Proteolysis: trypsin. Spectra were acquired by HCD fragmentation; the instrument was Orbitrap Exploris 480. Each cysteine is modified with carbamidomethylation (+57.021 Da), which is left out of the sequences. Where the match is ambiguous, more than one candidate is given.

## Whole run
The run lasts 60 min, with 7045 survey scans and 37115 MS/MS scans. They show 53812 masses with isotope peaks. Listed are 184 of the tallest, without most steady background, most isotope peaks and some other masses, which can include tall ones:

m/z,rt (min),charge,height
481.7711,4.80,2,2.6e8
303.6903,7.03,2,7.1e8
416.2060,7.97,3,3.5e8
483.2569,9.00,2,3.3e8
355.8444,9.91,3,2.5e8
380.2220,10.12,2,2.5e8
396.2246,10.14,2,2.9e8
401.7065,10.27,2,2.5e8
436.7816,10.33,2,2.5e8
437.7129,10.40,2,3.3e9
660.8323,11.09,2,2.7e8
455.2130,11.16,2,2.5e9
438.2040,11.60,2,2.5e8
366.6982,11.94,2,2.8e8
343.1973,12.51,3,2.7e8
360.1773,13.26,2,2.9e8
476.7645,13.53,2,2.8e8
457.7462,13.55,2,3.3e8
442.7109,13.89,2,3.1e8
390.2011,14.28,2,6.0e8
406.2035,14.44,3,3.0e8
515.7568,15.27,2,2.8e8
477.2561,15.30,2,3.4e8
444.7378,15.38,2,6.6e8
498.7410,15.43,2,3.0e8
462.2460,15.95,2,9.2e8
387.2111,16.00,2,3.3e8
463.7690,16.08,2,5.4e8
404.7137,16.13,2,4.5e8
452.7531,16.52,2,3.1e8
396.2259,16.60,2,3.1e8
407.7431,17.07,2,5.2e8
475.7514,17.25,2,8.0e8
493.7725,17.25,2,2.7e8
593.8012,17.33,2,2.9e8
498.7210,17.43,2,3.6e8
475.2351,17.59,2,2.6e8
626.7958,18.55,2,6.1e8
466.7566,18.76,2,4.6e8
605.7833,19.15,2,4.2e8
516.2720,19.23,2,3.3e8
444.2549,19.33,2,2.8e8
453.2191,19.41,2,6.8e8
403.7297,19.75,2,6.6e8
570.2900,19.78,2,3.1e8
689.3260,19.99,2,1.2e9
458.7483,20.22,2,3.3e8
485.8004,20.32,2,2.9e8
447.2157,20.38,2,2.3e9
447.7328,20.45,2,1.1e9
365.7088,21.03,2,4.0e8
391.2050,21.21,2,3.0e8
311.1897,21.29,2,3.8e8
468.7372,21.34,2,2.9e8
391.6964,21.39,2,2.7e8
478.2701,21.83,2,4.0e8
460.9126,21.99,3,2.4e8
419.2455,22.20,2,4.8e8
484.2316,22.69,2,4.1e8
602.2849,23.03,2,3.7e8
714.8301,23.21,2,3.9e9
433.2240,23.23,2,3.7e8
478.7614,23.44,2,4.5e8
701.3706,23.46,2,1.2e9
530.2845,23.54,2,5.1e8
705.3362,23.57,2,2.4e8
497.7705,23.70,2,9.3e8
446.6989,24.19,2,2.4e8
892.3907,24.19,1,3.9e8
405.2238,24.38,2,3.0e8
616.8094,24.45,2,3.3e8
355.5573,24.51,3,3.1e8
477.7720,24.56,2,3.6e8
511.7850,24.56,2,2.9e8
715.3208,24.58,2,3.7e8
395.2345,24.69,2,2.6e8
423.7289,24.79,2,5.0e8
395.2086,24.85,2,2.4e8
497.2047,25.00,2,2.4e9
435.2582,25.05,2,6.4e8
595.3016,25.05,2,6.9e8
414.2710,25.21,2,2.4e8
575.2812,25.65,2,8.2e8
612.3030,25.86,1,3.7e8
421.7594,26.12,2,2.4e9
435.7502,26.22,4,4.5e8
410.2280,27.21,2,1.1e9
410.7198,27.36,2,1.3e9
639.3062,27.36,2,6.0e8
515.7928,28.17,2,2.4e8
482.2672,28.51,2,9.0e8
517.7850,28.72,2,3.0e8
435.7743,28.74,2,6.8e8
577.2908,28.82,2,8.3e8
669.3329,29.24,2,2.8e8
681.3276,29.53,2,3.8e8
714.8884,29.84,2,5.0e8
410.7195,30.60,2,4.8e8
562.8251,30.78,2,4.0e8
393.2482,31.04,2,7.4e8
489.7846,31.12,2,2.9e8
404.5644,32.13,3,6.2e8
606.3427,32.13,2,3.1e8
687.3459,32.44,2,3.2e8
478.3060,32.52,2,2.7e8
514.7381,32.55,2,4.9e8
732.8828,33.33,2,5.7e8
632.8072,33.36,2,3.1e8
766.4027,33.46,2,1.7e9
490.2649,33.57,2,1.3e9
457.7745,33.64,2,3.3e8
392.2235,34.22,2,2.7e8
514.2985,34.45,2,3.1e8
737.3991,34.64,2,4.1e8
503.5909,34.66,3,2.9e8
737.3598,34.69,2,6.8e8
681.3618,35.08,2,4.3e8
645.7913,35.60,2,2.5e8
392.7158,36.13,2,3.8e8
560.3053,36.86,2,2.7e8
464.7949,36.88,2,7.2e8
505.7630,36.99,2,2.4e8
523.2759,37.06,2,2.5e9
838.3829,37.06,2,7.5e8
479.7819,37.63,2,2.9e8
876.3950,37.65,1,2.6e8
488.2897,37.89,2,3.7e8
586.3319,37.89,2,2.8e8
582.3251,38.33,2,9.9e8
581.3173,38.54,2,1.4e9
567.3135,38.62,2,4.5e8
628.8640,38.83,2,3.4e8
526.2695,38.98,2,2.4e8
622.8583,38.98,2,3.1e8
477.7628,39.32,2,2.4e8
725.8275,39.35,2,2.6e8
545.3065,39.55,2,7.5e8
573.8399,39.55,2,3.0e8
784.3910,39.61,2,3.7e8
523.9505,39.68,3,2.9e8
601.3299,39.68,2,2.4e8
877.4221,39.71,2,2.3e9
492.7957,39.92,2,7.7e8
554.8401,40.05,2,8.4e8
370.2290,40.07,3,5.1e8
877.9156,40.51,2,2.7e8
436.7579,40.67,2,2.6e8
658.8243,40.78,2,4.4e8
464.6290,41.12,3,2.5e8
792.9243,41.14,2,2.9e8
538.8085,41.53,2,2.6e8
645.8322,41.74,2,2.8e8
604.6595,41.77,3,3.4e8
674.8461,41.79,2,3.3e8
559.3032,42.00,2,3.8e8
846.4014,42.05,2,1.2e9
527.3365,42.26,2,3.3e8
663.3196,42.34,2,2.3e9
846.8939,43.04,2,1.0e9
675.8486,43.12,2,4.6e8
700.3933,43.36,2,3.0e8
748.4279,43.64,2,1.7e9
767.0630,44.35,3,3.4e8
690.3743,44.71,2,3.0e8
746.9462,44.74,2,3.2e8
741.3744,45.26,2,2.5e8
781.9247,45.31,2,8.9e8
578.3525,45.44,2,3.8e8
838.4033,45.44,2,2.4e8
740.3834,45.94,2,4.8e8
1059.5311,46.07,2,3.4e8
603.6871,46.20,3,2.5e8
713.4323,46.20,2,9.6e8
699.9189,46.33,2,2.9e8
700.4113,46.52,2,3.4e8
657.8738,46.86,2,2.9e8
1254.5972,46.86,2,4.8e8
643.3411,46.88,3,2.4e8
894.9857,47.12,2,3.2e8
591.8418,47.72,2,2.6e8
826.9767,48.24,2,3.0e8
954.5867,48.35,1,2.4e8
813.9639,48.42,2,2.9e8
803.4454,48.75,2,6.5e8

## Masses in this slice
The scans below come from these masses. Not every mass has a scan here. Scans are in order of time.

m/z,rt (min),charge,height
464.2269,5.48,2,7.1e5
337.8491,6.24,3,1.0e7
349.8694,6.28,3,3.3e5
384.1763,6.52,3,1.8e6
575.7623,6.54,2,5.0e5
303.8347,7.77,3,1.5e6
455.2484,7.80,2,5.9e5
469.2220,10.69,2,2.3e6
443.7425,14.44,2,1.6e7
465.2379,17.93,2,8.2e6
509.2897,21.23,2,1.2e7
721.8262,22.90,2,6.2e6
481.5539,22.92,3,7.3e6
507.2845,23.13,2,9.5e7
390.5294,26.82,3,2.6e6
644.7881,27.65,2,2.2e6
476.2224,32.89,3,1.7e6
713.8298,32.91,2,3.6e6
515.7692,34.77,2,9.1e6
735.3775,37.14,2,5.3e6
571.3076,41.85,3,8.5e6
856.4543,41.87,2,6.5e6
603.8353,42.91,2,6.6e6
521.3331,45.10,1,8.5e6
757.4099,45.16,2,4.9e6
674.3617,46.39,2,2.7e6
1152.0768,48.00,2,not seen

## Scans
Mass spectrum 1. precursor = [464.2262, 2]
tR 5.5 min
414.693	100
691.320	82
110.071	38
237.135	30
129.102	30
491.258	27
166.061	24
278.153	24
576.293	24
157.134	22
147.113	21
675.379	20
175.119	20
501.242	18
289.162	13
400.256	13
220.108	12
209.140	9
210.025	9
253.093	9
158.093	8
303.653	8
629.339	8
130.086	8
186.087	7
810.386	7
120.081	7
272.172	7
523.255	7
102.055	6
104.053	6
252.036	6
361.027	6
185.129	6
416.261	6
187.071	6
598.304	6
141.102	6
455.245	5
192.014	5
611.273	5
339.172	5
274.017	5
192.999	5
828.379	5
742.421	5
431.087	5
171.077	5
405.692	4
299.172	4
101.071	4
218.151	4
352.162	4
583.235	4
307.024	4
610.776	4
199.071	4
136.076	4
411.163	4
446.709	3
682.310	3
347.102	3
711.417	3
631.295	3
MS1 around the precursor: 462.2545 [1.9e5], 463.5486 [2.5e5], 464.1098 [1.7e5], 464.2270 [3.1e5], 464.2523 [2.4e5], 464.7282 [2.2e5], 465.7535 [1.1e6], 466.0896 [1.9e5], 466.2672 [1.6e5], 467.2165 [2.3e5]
Proposed sequence: VHDCAVAR
Conf.: 0.99
Annotated peaks:
175.119 → y1+
416.261 → y4+
576.293 → y5+
691.320 → y6+
828.379 → y7+
414.693 → y7++
237.135 → b2+
352.162 → b3+
583.235 → b5+
158.093 → y1-NH3+
405.692 → y7-H2O++
209.140 → a2+
253.093 → int HD
347.102 → int DCA
110.071 → Imm-H

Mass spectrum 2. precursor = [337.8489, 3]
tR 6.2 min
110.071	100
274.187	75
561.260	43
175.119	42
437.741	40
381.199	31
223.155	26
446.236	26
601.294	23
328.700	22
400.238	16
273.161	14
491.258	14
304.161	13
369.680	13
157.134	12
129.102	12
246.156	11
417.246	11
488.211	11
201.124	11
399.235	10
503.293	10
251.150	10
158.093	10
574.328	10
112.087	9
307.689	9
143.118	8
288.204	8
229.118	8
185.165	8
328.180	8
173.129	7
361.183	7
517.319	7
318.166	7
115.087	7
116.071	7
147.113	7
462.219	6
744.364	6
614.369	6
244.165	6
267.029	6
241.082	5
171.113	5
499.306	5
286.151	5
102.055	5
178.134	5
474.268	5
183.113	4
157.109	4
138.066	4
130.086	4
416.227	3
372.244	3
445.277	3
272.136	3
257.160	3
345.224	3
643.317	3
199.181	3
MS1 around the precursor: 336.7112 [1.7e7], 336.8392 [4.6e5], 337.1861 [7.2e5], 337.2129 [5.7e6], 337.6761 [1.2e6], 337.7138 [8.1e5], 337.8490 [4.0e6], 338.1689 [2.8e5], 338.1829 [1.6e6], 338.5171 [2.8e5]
Proposed sequence: HITDRDVR
Conf.: 0.99
Annotated peaks:
175.119 → y1+
274.187 → y2+
273.161 → y4++
381.199 → y6++
437.741 → y7++
251.150 → b2+
369.680 → b6++
157.109 → y1-H2O+
158.093 → y1-NH3+
257.160 → y2-NH3+
643.317 → y5-NH3+
744.364 → y6-NH3+
223.155 → a2+
272.136 → int DR
488.211 → int TDRD
110.071 → Imm-H
112.087 → Imm-R-NH3

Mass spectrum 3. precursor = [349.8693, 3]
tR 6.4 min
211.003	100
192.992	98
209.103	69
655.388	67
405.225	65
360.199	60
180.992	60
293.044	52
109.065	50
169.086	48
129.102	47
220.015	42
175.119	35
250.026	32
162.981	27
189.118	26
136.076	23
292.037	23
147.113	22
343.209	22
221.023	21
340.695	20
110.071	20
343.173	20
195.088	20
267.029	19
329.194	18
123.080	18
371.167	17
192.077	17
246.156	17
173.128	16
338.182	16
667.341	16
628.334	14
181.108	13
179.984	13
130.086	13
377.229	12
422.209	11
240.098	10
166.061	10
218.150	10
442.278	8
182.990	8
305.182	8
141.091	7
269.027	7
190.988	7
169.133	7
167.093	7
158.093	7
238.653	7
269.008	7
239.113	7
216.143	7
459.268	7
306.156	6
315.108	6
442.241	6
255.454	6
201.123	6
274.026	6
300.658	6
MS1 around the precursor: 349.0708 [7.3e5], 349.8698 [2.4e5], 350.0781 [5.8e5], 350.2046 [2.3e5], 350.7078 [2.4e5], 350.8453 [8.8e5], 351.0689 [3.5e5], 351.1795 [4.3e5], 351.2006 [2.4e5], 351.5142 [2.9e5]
Proposed sequence: KYKPTTPGR
Conf.: 0.90
Annotated peaks:
175.119 → y1+
329.194 → y3+
628.334 → y6+
158.093 → y1-NH3+
306.156 → y6-NH3++
136.076 → Imm-Y

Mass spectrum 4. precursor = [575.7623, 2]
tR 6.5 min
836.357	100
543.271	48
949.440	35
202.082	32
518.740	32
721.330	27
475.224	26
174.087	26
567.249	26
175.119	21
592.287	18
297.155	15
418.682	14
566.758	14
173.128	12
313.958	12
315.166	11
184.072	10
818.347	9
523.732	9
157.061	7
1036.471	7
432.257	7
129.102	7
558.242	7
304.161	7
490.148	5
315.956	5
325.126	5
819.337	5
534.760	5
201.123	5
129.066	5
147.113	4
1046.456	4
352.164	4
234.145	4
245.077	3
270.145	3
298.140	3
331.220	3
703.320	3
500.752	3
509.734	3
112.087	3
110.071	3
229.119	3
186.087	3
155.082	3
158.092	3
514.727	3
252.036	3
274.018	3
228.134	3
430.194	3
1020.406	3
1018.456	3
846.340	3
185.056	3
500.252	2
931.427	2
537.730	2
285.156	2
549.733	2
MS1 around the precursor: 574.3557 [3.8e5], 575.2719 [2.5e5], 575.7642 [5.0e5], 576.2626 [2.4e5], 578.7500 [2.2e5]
Proposed sequence: NSIDECKER
Conf.: 0.99
Annotated peaks:
175.119 → y1+
304.161 → y2+
432.257 → y3+
592.287 → y4+
721.330 → y5+
836.357 → y6+
418.682 → y6++
949.440 → y7+
475.224 → y7++
1036.471 → y8+
518.740 → y8++
202.082 → b2+
315.166 → b3+
430.194 → b4+
158.092 → y1-NH3+
703.320 → y5-H2O+
352.164 → y5-H2O++
818.347 → y6-H2O+
819.337 → y6-NH3+
931.427 → y7-H2O+
1018.456 → y8-H2O+
509.734 → y8-H2O++
184.072 → b2-H2O+
185.056 → b2-NH3+
297.155 → b3-H2O+
298.140 → b3-NH3+
174.087 → a2+
566.758 → prec-H2O++
567.249 → prec-NH3++
173.128 → int SI-CO
201.123 → int SI
229.119 → int ID
245.077 → int DE
112.087 → Imm-R-NH3

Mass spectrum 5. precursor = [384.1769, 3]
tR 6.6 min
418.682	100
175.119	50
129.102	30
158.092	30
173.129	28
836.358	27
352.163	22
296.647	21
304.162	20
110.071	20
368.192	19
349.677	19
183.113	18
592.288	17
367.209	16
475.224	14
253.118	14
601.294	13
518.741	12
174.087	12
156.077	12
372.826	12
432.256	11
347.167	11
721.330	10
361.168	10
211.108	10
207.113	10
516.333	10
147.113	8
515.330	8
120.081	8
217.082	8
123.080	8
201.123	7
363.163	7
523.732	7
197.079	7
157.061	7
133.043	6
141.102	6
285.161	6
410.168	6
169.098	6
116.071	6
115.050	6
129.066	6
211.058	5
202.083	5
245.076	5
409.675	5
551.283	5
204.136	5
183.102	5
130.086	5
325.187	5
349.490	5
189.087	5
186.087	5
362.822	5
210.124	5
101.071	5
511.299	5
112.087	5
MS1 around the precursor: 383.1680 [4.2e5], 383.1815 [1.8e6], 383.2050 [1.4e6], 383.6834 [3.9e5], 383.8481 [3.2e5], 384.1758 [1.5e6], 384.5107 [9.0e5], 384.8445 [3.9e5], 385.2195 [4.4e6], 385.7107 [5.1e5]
Same neutral mass as scan 4, at another charge and at about the same time. Shared peaks include that scan's y2+, y3+, y4+, y5+, y6+, y6++, y7++ and y8++.
Proposed sequence: NSIDECKER
Conf.: 0.99
Annotated peaks:
175.119 → y1+
304.162 → y2+
432.256 → y3+
592.288 → y4+
296.647 → y4++
721.330 → y5+
361.168 → y5++
836.358 → y6+
418.682 → y6++
475.224 → y7++
518.741 → y8++
202.083 → b2+
158.092 → y1-NH3+
352.163 → y5-H2O++
409.675 → y6-H2O++
410.168 → y6-NH3++
174.087 → a2+
173.129 → int SI-CO
183.113 → int SI-H2O
201.123 → int SI
217.082 → int DE-CO
245.076 → int DE
112.087 → Imm-R-NH3
133.043 → Imm-C(cam)

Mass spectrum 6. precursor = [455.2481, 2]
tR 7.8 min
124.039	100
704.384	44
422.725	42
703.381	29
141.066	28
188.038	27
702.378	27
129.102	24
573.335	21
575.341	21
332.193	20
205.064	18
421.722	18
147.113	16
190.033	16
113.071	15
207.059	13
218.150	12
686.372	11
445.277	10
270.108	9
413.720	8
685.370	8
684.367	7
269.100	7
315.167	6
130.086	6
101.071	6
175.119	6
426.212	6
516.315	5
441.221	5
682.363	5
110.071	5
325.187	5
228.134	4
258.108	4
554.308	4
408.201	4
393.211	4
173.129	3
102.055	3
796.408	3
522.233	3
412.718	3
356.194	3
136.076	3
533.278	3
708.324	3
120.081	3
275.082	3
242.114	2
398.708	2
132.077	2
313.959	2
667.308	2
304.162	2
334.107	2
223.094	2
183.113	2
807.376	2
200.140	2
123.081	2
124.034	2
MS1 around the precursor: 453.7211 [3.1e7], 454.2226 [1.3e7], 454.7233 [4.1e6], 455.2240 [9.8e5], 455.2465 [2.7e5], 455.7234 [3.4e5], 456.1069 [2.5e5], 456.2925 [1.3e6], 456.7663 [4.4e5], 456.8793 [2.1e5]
Proposed sequence: LNQLHER
Conf.: 0.90
Annotated peaks:
175.119 → y1+
304.162 → y2+
441.221 → y3+
554.308 → y4+
682.363 → y5+
796.408 → y6+
398.708 → y6++
228.134 → b2+
356.194 → b3+
200.140 → a2+
101.071 → Imm-Q
102.055 → Imm-E
110.071 → Imm-H
Probably mixed in: GM[Oxidation]EGAINAK [z=2] - y1+ 147.113, b2+ 205.064, y2+ 218.150, y3+ 332.193, b3+ 334.107, y4+ 445.277, y5+ 516.315, y6+ 573.335, y7+ 702.378

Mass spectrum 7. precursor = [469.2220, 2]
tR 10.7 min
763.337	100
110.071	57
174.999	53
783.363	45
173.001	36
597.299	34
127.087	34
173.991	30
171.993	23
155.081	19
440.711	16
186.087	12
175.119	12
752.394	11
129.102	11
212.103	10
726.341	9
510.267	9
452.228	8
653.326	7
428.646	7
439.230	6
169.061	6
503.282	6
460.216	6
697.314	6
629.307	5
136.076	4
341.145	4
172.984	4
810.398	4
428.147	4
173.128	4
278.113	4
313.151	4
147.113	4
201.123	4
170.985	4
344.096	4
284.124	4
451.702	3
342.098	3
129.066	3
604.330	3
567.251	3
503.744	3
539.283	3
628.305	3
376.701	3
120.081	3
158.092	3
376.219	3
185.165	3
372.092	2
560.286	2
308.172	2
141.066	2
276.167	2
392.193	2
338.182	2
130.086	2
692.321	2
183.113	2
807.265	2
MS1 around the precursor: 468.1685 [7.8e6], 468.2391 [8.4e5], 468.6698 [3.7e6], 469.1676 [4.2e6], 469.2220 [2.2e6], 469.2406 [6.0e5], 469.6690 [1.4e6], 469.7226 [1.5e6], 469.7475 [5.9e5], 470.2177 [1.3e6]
Proposed sequence: GPGESAYTR
Conf.: 0.99
Annotated peaks:
175.119 → y1+
276.167 → y2+
439.230 → y3+
510.267 → y4+
597.299 → y5+
726.341 → y6+
783.363 → y7+
440.711 → y8++
155.081 → b2+
212.103 → b3+
341.145 → b4+
158.092 → y1-NH3+
127.087 → a2+
313.151 → a4+
460.216 → prec-H2O++
284.124 → int PGE
136.076 → Imm-Y
Probably mixed in: GQVNYSAAK [z=2] - y1+ 147.113, b2+ 186.087, y4+ 376.219, y5+ 539.283, y6+ 653.326, y7+ 752.394

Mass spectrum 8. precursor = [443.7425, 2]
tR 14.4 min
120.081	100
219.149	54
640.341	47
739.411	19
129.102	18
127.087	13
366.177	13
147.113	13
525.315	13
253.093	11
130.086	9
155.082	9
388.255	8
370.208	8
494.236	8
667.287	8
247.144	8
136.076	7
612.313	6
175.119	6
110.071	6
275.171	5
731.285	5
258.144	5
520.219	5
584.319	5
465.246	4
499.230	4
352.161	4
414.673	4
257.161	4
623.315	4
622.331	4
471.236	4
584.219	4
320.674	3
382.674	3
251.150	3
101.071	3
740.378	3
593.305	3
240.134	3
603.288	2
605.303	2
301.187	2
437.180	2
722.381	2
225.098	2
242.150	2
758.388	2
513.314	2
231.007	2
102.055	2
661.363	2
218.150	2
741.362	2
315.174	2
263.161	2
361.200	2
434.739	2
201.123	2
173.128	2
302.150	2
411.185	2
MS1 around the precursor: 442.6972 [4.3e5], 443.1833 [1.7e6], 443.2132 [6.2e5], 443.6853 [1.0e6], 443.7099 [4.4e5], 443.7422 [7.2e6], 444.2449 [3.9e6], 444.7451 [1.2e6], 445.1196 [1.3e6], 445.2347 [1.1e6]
Proposed sequence: FVDHLQK
Conf.: 0.99
Annotated peaks:
147.113 → y1+
275.171 → y2+
388.255 → y3+
525.315 → y4+
263.161 → y4++
640.341 → y5+
320.674 → y5++
739.411 → y6+
370.208 → y6++
247.144 → b2+
499.230 → b4+
612.313 → b5+
740.378 → b6+
129.102 → y1-H2O+
130.086 → y1-NH3+
257.161 → y2-H2O+
258.144 → y2-NH3+
622.331 → y5-H2O+
623.315 → y5-NH3+
722.381 → y6-NH3+
361.200 → y6-H2O++
219.149 → a2+
471.236 → a4+
584.319 → a5+
434.739 → prec-H2O++
225.098 → int DH-CO
242.150 → int LQ
251.150 → int HL
253.093 → int DH
352.161 → int VDH
366.177 → int DHL
465.246 → int VDHL
494.236 → int DHLQ
101.071 → Imm-Q
110.071 → Imm-H
120.081 → Imm-F
Probably mixed in: GPFM[Oxidation]M[Oxidation]DR [z=2] - b2+ 155.082, y1+ 175.119, b3+ 302.150, y3+ 437.180, y4+ 584.219, y5+ 731.285

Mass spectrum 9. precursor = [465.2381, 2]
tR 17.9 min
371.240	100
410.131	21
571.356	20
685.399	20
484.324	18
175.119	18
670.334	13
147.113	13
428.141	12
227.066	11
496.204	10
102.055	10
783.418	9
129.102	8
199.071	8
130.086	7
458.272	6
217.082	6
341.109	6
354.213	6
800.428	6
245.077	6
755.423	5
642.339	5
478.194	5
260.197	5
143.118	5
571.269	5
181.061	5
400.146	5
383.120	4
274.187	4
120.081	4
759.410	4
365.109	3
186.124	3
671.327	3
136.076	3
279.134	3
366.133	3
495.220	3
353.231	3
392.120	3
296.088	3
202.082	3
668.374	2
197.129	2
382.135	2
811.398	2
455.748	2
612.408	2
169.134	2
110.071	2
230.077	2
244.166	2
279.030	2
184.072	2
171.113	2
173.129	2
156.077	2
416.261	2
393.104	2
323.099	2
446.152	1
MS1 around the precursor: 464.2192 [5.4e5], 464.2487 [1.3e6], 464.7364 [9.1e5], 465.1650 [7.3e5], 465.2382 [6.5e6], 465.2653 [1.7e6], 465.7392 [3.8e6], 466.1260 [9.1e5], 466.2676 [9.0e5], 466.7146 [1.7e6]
Proposed sequence: EDNSLPVR
Conf.: 0.99
Annotated peaks:
175.119 → y1+
274.187 → y2+
371.240 → y3+
484.324 → y4+
571.356 → y5+
685.399 → y6+
800.428 → y7+
245.077 → b2+
446.152 → b4+
353.231 → y3-H2O+
354.213 → y3-NH3+
668.374 → y6-NH3+
227.066 → b2-H2O+
341.109 → b3-H2O+
428.141 → b4-H2O+
102.055 → a1+
217.082 → a2+
169.134 → int PV-CO
184.072 → int NS-H2O
197.129 → int PV
202.082 → int NS
230.077 → int DN

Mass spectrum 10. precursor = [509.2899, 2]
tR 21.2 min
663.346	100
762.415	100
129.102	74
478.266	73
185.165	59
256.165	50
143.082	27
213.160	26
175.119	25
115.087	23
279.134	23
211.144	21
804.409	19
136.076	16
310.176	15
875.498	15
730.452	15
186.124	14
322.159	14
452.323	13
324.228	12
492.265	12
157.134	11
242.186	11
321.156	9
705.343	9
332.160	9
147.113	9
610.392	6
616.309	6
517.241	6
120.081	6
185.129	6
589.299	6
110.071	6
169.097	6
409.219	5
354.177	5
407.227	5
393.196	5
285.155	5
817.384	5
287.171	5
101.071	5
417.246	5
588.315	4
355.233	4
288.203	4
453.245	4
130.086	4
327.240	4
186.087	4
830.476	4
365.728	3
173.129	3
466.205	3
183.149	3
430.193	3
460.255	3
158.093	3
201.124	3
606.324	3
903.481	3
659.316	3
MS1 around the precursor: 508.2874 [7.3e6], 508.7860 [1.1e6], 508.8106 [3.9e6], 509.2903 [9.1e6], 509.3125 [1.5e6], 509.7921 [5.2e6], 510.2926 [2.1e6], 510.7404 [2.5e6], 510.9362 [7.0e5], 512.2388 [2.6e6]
Proposed sequence: AAIVGQPAYK
Conf.: 0.99
Annotated peaks:
147.113 → y1+
310.176 → y2+
478.266 → y4+
606.324 → y5+
663.346 → y6+
762.415 → y7+
875.498 → y8+
143.082 → b2+
256.165 → b3+
355.233 → b4+
129.102 → y1-H2O+
130.086 → y1-NH3+
460.255 → y4-H2O+
589.299 → y5-NH3+
115.087 → a2+
327.240 → a4+
157.134 → int AI-CO
158.093 → int GQ-CO
169.097 → int PA
185.129 → int AI
185.165 → int IV-CO
186.087 → int GQ
213.160 → int IV
285.155 → int VGQ
332.160 → int PAY
354.177 → int GQPA
101.071 → Imm-Q
136.076 → Imm-Y

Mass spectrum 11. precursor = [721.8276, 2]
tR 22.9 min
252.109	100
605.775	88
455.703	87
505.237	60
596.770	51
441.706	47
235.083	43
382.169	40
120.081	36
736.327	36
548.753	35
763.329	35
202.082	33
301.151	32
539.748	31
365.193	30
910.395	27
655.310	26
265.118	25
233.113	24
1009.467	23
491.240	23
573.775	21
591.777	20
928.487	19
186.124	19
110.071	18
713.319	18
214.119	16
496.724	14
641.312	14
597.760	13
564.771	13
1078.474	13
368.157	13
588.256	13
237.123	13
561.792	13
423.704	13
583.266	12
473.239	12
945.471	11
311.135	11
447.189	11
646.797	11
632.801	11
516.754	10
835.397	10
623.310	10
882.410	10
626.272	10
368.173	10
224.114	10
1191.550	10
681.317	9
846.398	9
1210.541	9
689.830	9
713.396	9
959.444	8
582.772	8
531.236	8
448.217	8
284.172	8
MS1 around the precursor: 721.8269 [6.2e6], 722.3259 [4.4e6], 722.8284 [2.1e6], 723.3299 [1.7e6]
Proposed sequence: NHLNM[Oxidation]HFVSNVD
Conf.: 0.99
Annotated peaks:
233.113 → y2+
1191.550 → y10+
252.109 → b2+
365.193 → b3+
626.272 → b5+
763.329 → b6+
382.169 → b6++
910.395 → b7+
455.703 → b7++
1009.467 → b8+
505.237 → b8++
548.753 → b9++
1210.541 → b10+
605.775 → b10++
655.310 → b11++
235.083 → b2-NH3+
846.398 → b7-CH4SO+
447.189 → b7-NH3++
945.471 → b8-CH4SO+
496.724 → b8-NH3++
539.748 → b9-H2O++
596.770 → b10-H2O++
646.797 → b11-NH3++
224.114 → a2+
689.830 → prec-CH4SO++
713.319 → prec-NH3++
186.124 → int NV-CO
202.082 → int SN
214.119 → int NV
301.151 → int VSN
448.217 → int FVSN
531.236 → int M[Oxidation]HFV
110.071 → Imm-H
120.081 → Imm-F

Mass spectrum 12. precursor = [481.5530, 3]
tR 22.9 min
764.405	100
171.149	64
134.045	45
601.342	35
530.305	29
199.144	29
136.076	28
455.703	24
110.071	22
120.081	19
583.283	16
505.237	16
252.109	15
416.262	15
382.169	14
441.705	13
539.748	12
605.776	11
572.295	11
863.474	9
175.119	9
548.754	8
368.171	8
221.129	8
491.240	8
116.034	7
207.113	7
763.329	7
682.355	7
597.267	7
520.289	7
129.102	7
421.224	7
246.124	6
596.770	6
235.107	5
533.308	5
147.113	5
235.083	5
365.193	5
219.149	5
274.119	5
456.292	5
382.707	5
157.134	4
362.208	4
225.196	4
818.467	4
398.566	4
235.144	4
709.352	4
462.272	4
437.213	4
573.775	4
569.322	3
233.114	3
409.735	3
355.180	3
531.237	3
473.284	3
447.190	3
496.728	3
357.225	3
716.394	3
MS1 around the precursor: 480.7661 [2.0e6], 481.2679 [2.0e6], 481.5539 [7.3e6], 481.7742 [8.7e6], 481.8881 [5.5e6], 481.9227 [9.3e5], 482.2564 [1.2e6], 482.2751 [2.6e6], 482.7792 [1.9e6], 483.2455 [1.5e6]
Same neutral mass as scan 11, in a different charge state and at about the same time. Shared peaks include scan 11's b3+, b6+, b6++, b7++, b8++, b9++, b10++ and y2+.
Proposed sequence: NHLNM[Oxidation]HFVSNVD
Conf.: 0.99
Annotated peaks:
134.045 → y1+
233.114 → y2+
252.109 → b2+
365.193 → b3+
763.329 → b6+
382.169 → b6++
455.703 → b7++
505.237 → b8++
548.754 → b9++
605.776 → b10++
116.034 → y1-H2O+
235.083 → b2-NH3+
447.190 → b7-NH3++
496.728 → b8-NH3++
539.748 → b9-H2O++
596.770 → b10-H2O++
597.267 → b10-NH3++
531.237 → int M[Oxidation]HFV
110.071 → Imm-H
120.081 → Imm-F

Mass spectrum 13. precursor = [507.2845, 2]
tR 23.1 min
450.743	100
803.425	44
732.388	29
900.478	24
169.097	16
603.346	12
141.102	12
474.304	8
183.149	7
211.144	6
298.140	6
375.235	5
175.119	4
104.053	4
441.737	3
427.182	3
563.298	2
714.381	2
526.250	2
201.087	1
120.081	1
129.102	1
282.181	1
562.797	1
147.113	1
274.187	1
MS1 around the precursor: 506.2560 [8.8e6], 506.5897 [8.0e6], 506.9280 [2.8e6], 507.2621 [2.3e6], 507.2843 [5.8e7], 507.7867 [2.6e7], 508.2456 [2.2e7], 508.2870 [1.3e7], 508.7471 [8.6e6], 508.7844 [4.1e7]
Proposed sequence: IPAEEVTVR
Conf.: 0.99
Annotated peaks:
175.119 → y1+
274.187 → y2+
375.235 → y3+
474.304 → y4+
603.346 → y5+
732.388 → y6+
803.425 → y7+
900.478 → y8+
450.743 → y8++
211.144 → b2+
282.181 → b3+
714.381 → y6-H2O+
441.737 → y8-H2O++
183.149 → a2+
141.102 → int PA-CO
169.097 → int PA
201.087 → int AE
298.140 → int PAE
427.182 → int PAEE
526.250 → int PAEEV

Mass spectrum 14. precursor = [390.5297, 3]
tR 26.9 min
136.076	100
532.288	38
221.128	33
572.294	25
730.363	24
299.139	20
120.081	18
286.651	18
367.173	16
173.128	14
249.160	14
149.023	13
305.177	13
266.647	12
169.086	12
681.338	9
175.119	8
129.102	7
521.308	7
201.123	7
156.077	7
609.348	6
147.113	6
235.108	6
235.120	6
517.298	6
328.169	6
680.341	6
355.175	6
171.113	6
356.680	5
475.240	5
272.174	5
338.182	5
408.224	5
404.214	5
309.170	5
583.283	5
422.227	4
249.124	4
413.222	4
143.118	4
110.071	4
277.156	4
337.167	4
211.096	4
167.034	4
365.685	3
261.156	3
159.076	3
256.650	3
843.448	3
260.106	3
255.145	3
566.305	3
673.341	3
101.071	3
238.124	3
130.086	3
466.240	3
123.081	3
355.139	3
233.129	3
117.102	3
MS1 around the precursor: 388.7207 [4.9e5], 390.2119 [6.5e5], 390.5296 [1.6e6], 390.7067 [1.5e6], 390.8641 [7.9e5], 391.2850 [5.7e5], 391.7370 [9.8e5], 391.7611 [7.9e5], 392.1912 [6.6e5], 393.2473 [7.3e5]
Proposed sequence: YYLGTPHYR
Conf.: 0.99
Annotated peaks:
175.119 → y1+
338.182 → y2+
475.240 → y3+
238.124 → y3++
572.294 → y4+
286.651 → y4++
673.341 → y5+
730.363 → y6+
365.685 → y6++
843.448 → y7+
422.227 → y7++
328.169 → y5-H2O++
356.680 → y6-H2O++
413.222 → y7-H2O++
299.139 → a2+
143.118 → int LG-CO
159.076 → int GT
171.113 → int LG
235.120 → int PH
249.160 → int YL-CO
277.156 → int YL
110.071 → Imm-H
136.076 → Imm-Y

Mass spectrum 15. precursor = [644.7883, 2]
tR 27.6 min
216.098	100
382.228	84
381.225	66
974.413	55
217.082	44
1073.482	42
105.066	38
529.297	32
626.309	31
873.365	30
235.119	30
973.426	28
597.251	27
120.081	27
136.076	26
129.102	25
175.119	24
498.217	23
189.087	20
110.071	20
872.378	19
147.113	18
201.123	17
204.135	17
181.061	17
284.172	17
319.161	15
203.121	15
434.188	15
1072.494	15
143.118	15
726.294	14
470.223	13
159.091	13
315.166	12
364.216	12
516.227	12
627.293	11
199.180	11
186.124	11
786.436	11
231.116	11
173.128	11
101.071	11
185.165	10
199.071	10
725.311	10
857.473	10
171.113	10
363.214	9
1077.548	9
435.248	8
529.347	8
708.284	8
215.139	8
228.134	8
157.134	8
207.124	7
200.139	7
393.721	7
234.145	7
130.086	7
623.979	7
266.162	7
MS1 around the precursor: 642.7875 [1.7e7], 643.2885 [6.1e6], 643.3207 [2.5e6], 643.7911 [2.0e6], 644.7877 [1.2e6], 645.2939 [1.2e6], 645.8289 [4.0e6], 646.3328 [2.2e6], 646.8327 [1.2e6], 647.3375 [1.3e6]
Proposed sequence: SQVTFQ[Deamidated]YDDGK
Conf.: 0.95
Annotated peaks:
147.113 → y1+
204.135 → y2+
319.161 → y3+
434.188 → y4+
597.251 → y5+
726.294 → y6+
873.365 → y7+
974.413 → y8+
1073.482 → y9+
216.098 → b2+
315.166 → b3+
129.102 → y1-H2O+
130.086 → y1-NH3+
186.124 → y2-H2O+
708.284 → y6-H2O+
199.071 → b2-NH3+
101.071 → Imm-Q
120.081 → Imm-F
136.076 → Imm-Y

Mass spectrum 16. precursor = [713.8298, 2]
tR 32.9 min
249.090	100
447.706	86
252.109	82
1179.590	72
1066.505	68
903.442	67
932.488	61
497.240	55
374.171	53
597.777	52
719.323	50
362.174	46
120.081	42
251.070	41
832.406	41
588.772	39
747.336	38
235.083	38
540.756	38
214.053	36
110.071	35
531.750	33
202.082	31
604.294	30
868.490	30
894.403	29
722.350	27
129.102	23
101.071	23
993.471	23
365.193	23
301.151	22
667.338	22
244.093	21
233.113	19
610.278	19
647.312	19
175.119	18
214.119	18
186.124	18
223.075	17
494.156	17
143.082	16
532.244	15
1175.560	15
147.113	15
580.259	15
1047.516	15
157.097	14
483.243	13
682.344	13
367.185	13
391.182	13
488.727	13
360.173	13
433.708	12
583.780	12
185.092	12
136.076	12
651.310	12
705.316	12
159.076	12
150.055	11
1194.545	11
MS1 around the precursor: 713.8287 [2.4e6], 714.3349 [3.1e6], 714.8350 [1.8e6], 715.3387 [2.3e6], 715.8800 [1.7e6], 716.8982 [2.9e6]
Against scan 12, the neutral mass is about 15.99 Da lighter. Shared peaks include scan 12's b2+, b3+ and y2+. Moved by the same mass, divided by the ion's charge: scan 12's b6+ to 747.336, b6++ to 374.171, b7++ to 447.706, b8++ to 497.240, b9++ to 540.756.
Proposed sequence: NHLNMHFVSNVD
Conf.: 0.99
Annotated peaks:
233.113 → y2+
1175.560 → y10+
252.109 → b2+
365.193 → b3+
610.278 → b5+
747.336 → b6+
374.171 → b6++
894.403 → b7+
447.706 → b7++
993.471 → b8+
497.240 → b8++
540.756 → b9++
1194.545 → b10+
597.777 → b10++
647.312 → b11++
235.083 → b2-NH3+
488.727 → b8-NH3++
531.750 → b9-H2O++
532.244 → b9-NH3++
588.772 → b10-H2O++
705.316 → prec-NH3++
186.124 → int NV-CO
202.082 → int SN
214.119 → int NV
301.151 → int VSN
110.071 → Imm-H
120.081 → Imm-F

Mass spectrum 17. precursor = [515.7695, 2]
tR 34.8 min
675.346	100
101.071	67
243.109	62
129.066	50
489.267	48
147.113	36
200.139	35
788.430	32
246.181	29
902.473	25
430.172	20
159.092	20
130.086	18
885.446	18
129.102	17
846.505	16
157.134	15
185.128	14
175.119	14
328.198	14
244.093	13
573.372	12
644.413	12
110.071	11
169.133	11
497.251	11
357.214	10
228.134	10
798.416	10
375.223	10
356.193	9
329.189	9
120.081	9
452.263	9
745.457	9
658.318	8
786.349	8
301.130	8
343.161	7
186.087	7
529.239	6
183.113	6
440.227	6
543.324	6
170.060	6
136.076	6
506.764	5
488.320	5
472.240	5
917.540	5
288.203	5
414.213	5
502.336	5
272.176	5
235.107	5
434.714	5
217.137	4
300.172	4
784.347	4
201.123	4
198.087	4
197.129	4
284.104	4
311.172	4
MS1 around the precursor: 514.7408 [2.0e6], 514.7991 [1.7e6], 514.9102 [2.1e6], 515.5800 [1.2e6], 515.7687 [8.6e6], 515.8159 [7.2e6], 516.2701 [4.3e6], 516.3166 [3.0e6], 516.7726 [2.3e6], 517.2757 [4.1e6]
Proposed sequence: GANLWNEVK
Conf.: 0.99
Annotated peaks:
147.113 → y1+
246.181 → y2+
375.223 → y3+
489.267 → y4+
675.346 → y5+
788.430 → y6+
902.473 → y7+
129.066 → b2+
243.109 → b3+
356.193 → b4+
129.102 → y1-H2O+
130.086 → y1-NH3+
357.214 → y3-H2O+
472.240 → y4-NH3+
658.318 → y5-NH3+
885.446 → y7-NH3+
101.071 → a2+
328.198 → a4+
506.764 → prec-H2O++
186.087 → int AN
200.139 → int NL-CO
228.134 → int NL
244.093 → int NE
272.176 → int LW-CO
300.172 → int LW
301.130 → int WN
343.161 → int NEV
414.213 → int NLW
430.172 → int WNE
529.239 → int WNEV
159.092 → Imm-W

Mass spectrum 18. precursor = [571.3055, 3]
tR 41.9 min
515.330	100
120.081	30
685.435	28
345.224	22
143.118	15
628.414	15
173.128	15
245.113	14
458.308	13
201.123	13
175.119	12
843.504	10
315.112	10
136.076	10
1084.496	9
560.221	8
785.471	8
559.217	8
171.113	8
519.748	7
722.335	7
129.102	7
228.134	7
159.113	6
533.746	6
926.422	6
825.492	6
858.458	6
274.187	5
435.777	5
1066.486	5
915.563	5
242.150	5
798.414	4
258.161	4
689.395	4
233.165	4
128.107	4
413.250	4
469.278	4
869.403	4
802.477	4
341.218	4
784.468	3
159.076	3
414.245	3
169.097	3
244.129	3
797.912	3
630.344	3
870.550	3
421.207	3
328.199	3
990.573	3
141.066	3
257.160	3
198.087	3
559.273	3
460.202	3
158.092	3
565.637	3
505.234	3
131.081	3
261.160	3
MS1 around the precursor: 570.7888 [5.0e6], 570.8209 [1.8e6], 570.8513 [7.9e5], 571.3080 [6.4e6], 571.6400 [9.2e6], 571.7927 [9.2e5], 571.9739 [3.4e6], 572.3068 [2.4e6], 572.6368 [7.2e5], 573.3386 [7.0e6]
Proposed sequence: VTDKDYFGTGLGIAVR
Conf.: 0.99
Annotated peaks:
175.119 → y1+
274.187 → y2+
345.224 → y3+
458.308 → y4+
515.330 → y5+
628.414 → y6+
685.435 → y7+
843.504 → y9+
990.573 → y10+
201.123 → b2+
559.273 → b5+
722.335 → b6+
869.403 → b7+
926.422 → b8+
1084.496 → b10+
158.092 → y1-NH3+
257.160 → y2-NH3+
328.199 → y3-NH3+
825.492 → y9-H2O+
413.250 → y9-H2O++
797.912 → y15-H2O++
798.414 → y15-NH3++
505.234 → b9-H2O++
1066.486 → b10-H2O+
533.746 → b10-H2O++
173.128 → a2+
131.081 → int GT-CO
141.066 → int GT-H2O
143.118 → int GL-CO
159.076 → int GT
171.113 → int GL
242.150 → int GIA
244.129 → int DK
460.202 → int TDKD
120.081 → Imm-F
136.076 → Imm-Y
Probably mixed in: VQLLGSGSILR [z=2] - b2+ 228.134, b3+ 341.218, y7+ 689.395, y8+ 802.477, y9+ 915.563

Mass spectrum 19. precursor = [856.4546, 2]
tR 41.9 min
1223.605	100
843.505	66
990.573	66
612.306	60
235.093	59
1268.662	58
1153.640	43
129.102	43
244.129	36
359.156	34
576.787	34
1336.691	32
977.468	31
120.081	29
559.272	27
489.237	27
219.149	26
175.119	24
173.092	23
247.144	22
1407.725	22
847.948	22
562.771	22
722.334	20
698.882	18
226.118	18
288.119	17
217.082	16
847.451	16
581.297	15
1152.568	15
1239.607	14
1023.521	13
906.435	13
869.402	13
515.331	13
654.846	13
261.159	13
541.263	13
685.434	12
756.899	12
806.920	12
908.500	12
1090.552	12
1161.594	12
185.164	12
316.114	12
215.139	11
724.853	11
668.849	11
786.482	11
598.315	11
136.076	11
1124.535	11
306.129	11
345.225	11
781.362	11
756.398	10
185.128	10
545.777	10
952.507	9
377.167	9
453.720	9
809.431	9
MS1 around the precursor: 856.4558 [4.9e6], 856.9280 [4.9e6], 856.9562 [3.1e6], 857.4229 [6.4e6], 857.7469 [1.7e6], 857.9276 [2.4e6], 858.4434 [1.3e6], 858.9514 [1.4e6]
The same neutral mass as scan 18, at another charge and at about the same time. Shared peaks include that scan's b6+, b7+, y1+, y3+, y5+, y7+, y9+ and y10+.
Proposed sequence: VTDKDYFGTGLGIAVR
Conf.: 0.99
Annotated peaks:
175.119 → y1+
345.225 → y3+
515.331 → y5+
685.434 → y7+
786.482 → y8+
843.505 → y9+
990.573 → y10+
1153.640 → y11+
1268.662 → y12+
698.882 → y13++
756.398 → y14++
806.920 → y15++
559.272 → b5+
722.334 → b6+
869.402 → b7+
541.263 → b5-H2O+
847.451 → prec-H2O++
847.948 → prec-NH3++
359.156 → int DKD
120.081 → Imm-F
136.076 → Imm-Y
756.899 → y14++ M+1
Probably mixed in: VFPIHQSVDEAIAATD [z=2] - y2+ 235.093, b2+ 247.144, y3+ 306.129, y4+ 377.167, b7+ 809.431, b8+ 908.500, b9+ 1023.521, b10+ 1152.568, b11+ 1223.605, b12+ 1336.691, b13+ 1407.725

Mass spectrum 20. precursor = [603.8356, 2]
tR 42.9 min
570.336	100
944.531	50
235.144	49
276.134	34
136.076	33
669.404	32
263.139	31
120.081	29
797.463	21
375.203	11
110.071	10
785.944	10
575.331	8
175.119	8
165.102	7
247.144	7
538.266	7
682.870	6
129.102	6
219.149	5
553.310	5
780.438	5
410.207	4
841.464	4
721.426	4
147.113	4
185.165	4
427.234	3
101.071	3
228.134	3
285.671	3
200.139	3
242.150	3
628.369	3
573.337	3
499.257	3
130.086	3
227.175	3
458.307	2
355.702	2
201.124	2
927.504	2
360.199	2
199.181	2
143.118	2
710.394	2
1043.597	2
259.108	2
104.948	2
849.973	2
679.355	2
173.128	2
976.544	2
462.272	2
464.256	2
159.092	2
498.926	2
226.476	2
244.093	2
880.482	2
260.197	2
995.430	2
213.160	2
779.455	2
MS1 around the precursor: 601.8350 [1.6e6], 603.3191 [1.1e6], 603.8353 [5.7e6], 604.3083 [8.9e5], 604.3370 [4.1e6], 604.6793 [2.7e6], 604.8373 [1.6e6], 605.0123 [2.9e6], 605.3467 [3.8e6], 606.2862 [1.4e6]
Proposed sequence: YVFQVPLANR
Conf.: 0.99
Annotated peaks:
175.119 → y1+
360.199 → y3+
570.336 → y5+
285.671 → y5++
669.404 → y6+
797.463 → y7+
944.531 → y8+
1043.597 → y9+
263.139 → b2+
410.207 → b3+
538.266 → b4+
553.310 → y5-NH3+
780.438 → y7-NH3+
927.504 → y8-NH3+
464.256 → y8-NH3++
235.144 → a2+
200.139 → int QV-CO
219.149 → int VF-CO
228.134 → int QV
247.144 → int VF
276.134 → int FQ
375.203 → int VFQ
101.071 → Imm-Q
120.081 → Imm-F
136.076 → Imm-Y

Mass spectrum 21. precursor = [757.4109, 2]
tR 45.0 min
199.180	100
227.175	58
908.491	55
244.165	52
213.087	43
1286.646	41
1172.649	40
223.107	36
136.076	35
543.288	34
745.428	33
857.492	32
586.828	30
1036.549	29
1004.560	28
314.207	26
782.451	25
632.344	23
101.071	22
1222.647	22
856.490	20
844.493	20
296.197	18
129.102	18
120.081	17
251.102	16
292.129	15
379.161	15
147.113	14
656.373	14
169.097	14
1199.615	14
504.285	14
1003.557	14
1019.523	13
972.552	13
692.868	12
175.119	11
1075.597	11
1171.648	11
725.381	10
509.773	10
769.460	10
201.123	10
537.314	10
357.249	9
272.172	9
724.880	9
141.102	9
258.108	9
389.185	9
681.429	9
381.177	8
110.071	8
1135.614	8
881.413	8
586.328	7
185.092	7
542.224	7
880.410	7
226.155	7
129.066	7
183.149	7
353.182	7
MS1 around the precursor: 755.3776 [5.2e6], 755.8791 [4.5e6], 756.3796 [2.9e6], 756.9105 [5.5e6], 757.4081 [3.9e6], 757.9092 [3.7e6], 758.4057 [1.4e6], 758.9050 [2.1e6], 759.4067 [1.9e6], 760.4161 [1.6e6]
Proposed sequence: LLSYQYLQM[Oxidation]LPK selected as M+1
Conf.: 0.99
Annotated peaks:
147.113 → y1+
244.165 → y2+
357.249 → y3+
504.285 → y4+
632.344 → y5+
745.428 → y6+
908.491 → y7+
1036.549 → y8+
1199.615 → y9+
1286.646 → y10+
227.175 → b2+
314.207 → b3+
129.102 → y1-H2O+
226.155 → y2-H2O+
681.429 → y6-CH4SO+
844.493 → y7-CH4SO+
972.552 → y8-CH4SO+
1019.523 → y8-NH3+
1135.614 → y9-CH4SO+
1222.647 → y10-CH4SO+
296.197 → b3-H2O+
199.180 → a2+
201.123 → int LS
223.107 → int SY-CO
251.102 → int SY
292.129 → int YQ
379.161 → int SYQ
389.185 → int LQM[Oxidation]
542.224 → int SYQY
101.071 → Imm-Q
136.076 → Imm-Y

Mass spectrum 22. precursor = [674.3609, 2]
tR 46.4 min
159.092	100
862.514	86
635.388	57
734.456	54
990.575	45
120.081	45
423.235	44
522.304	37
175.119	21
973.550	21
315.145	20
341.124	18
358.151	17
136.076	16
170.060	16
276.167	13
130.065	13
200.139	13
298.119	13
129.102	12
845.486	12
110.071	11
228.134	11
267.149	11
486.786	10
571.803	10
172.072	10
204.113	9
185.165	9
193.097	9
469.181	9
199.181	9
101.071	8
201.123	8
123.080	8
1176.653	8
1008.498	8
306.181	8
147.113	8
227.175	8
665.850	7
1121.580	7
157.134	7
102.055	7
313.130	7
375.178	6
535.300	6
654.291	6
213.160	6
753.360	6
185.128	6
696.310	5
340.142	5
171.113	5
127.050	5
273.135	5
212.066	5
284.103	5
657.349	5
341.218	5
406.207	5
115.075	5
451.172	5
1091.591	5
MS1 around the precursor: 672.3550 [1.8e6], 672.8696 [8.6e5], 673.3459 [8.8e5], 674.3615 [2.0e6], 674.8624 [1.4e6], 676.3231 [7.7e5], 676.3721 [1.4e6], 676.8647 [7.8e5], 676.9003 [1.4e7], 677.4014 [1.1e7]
Proposed sequence: GNWQQVLVFTR
Conf.: 0.99
Annotated peaks:
175.119 → y1+
276.167 → y2+
423.235 → y3+
522.304 → y4+
635.388 → y5+
734.456 → y6+
862.514 → y7+
990.575 → y8+
1176.653 → y9+
172.072 → b2+
358.151 → b3+
406.207 → y3-NH3+
845.486 → y7-NH3+
973.550 → y8-NH3+
486.786 → y8-H2O++
340.142 → b3-H2O+
341.124 → b3-NH3+
469.181 → b4-NH3+
696.310 → b6-NH3+
665.850 → prec-NH3++
185.165 → int VL-CO
200.139 → int QV-CO
213.160 → int VL
228.134 → int QV
315.145 → int WQ
341.218 → int QVL
101.071 → Imm-Q
120.081 → Imm-F
159.092 → Imm-W

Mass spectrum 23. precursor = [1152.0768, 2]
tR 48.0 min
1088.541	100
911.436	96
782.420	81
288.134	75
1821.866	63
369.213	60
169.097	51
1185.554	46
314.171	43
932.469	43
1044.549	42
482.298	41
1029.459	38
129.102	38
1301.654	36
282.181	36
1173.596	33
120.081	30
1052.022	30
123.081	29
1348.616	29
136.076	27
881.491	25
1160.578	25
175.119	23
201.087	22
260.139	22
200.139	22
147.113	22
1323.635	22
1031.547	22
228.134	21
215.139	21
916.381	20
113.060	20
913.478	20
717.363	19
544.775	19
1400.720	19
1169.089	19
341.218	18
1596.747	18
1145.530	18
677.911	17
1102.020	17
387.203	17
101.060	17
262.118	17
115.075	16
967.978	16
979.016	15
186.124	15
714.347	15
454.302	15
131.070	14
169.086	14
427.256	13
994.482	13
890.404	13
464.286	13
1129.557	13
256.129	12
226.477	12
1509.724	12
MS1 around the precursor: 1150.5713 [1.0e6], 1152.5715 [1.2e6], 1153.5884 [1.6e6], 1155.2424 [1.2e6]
Proposed sequence: LSPALPGASWYEVGGGTLDDAVK
Conf.: 0.90
Annotated peaks:
147.113 → y1+
932.469 → y10+
1160.578 → y12+
1323.635 → y13+
1509.724 → y14+
1596.747 → y15+
1821.866 → y18+
911.436 → y18++
967.978 → y19++
1052.022 → y21++
369.213 → b4+
482.298 → b5+
129.102 → y1-H2O+
994.482 → y20-H2O++
464.286 → b5-H2O+
341.218 → a4+
454.302 → a5+
256.129 → int SPA
282.181 → int PAL
136.076 → Imm-Y

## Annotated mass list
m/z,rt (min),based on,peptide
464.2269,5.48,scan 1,VHDCAVAR
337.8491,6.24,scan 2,HITDRDVR
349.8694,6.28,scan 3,KYKPTTPGR
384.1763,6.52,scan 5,NSIDECKER
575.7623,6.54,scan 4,NSIDECKER
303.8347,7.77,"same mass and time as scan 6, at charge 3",LNQLHER
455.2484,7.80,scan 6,LNQLHER
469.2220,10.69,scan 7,GPGESAYTR
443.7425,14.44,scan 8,FVDHLQK
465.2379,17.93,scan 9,EDNSLPVR
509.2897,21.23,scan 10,AAIVGQPAYK
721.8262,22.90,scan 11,NHLNM[Oxidation]HFVSNVD
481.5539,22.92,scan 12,NHLNM[Oxidation]HFVSNVD
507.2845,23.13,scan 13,IPAEEVTVR
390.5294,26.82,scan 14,YYLGTPHYR
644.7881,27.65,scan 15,SQVTFQ[Deamidated]YDDGK
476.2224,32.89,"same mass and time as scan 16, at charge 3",NHLNMHFVSNVD
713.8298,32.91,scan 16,NHLNMHFVSNVD
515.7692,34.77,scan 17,GANLWNEVK
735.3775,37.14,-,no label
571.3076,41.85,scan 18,VTDKDYFGTGLGIAVR
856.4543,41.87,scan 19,VTDKDYFGTGLGIAVR
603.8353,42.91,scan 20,YVFQVPLANR
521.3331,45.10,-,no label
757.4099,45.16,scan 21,LLSYQYLQM[Oxidation]LPK selected as M+1
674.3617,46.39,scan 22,GNWQQVLVFTR
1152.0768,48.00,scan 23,LSPALPGASWYEVGGGTLDDAVK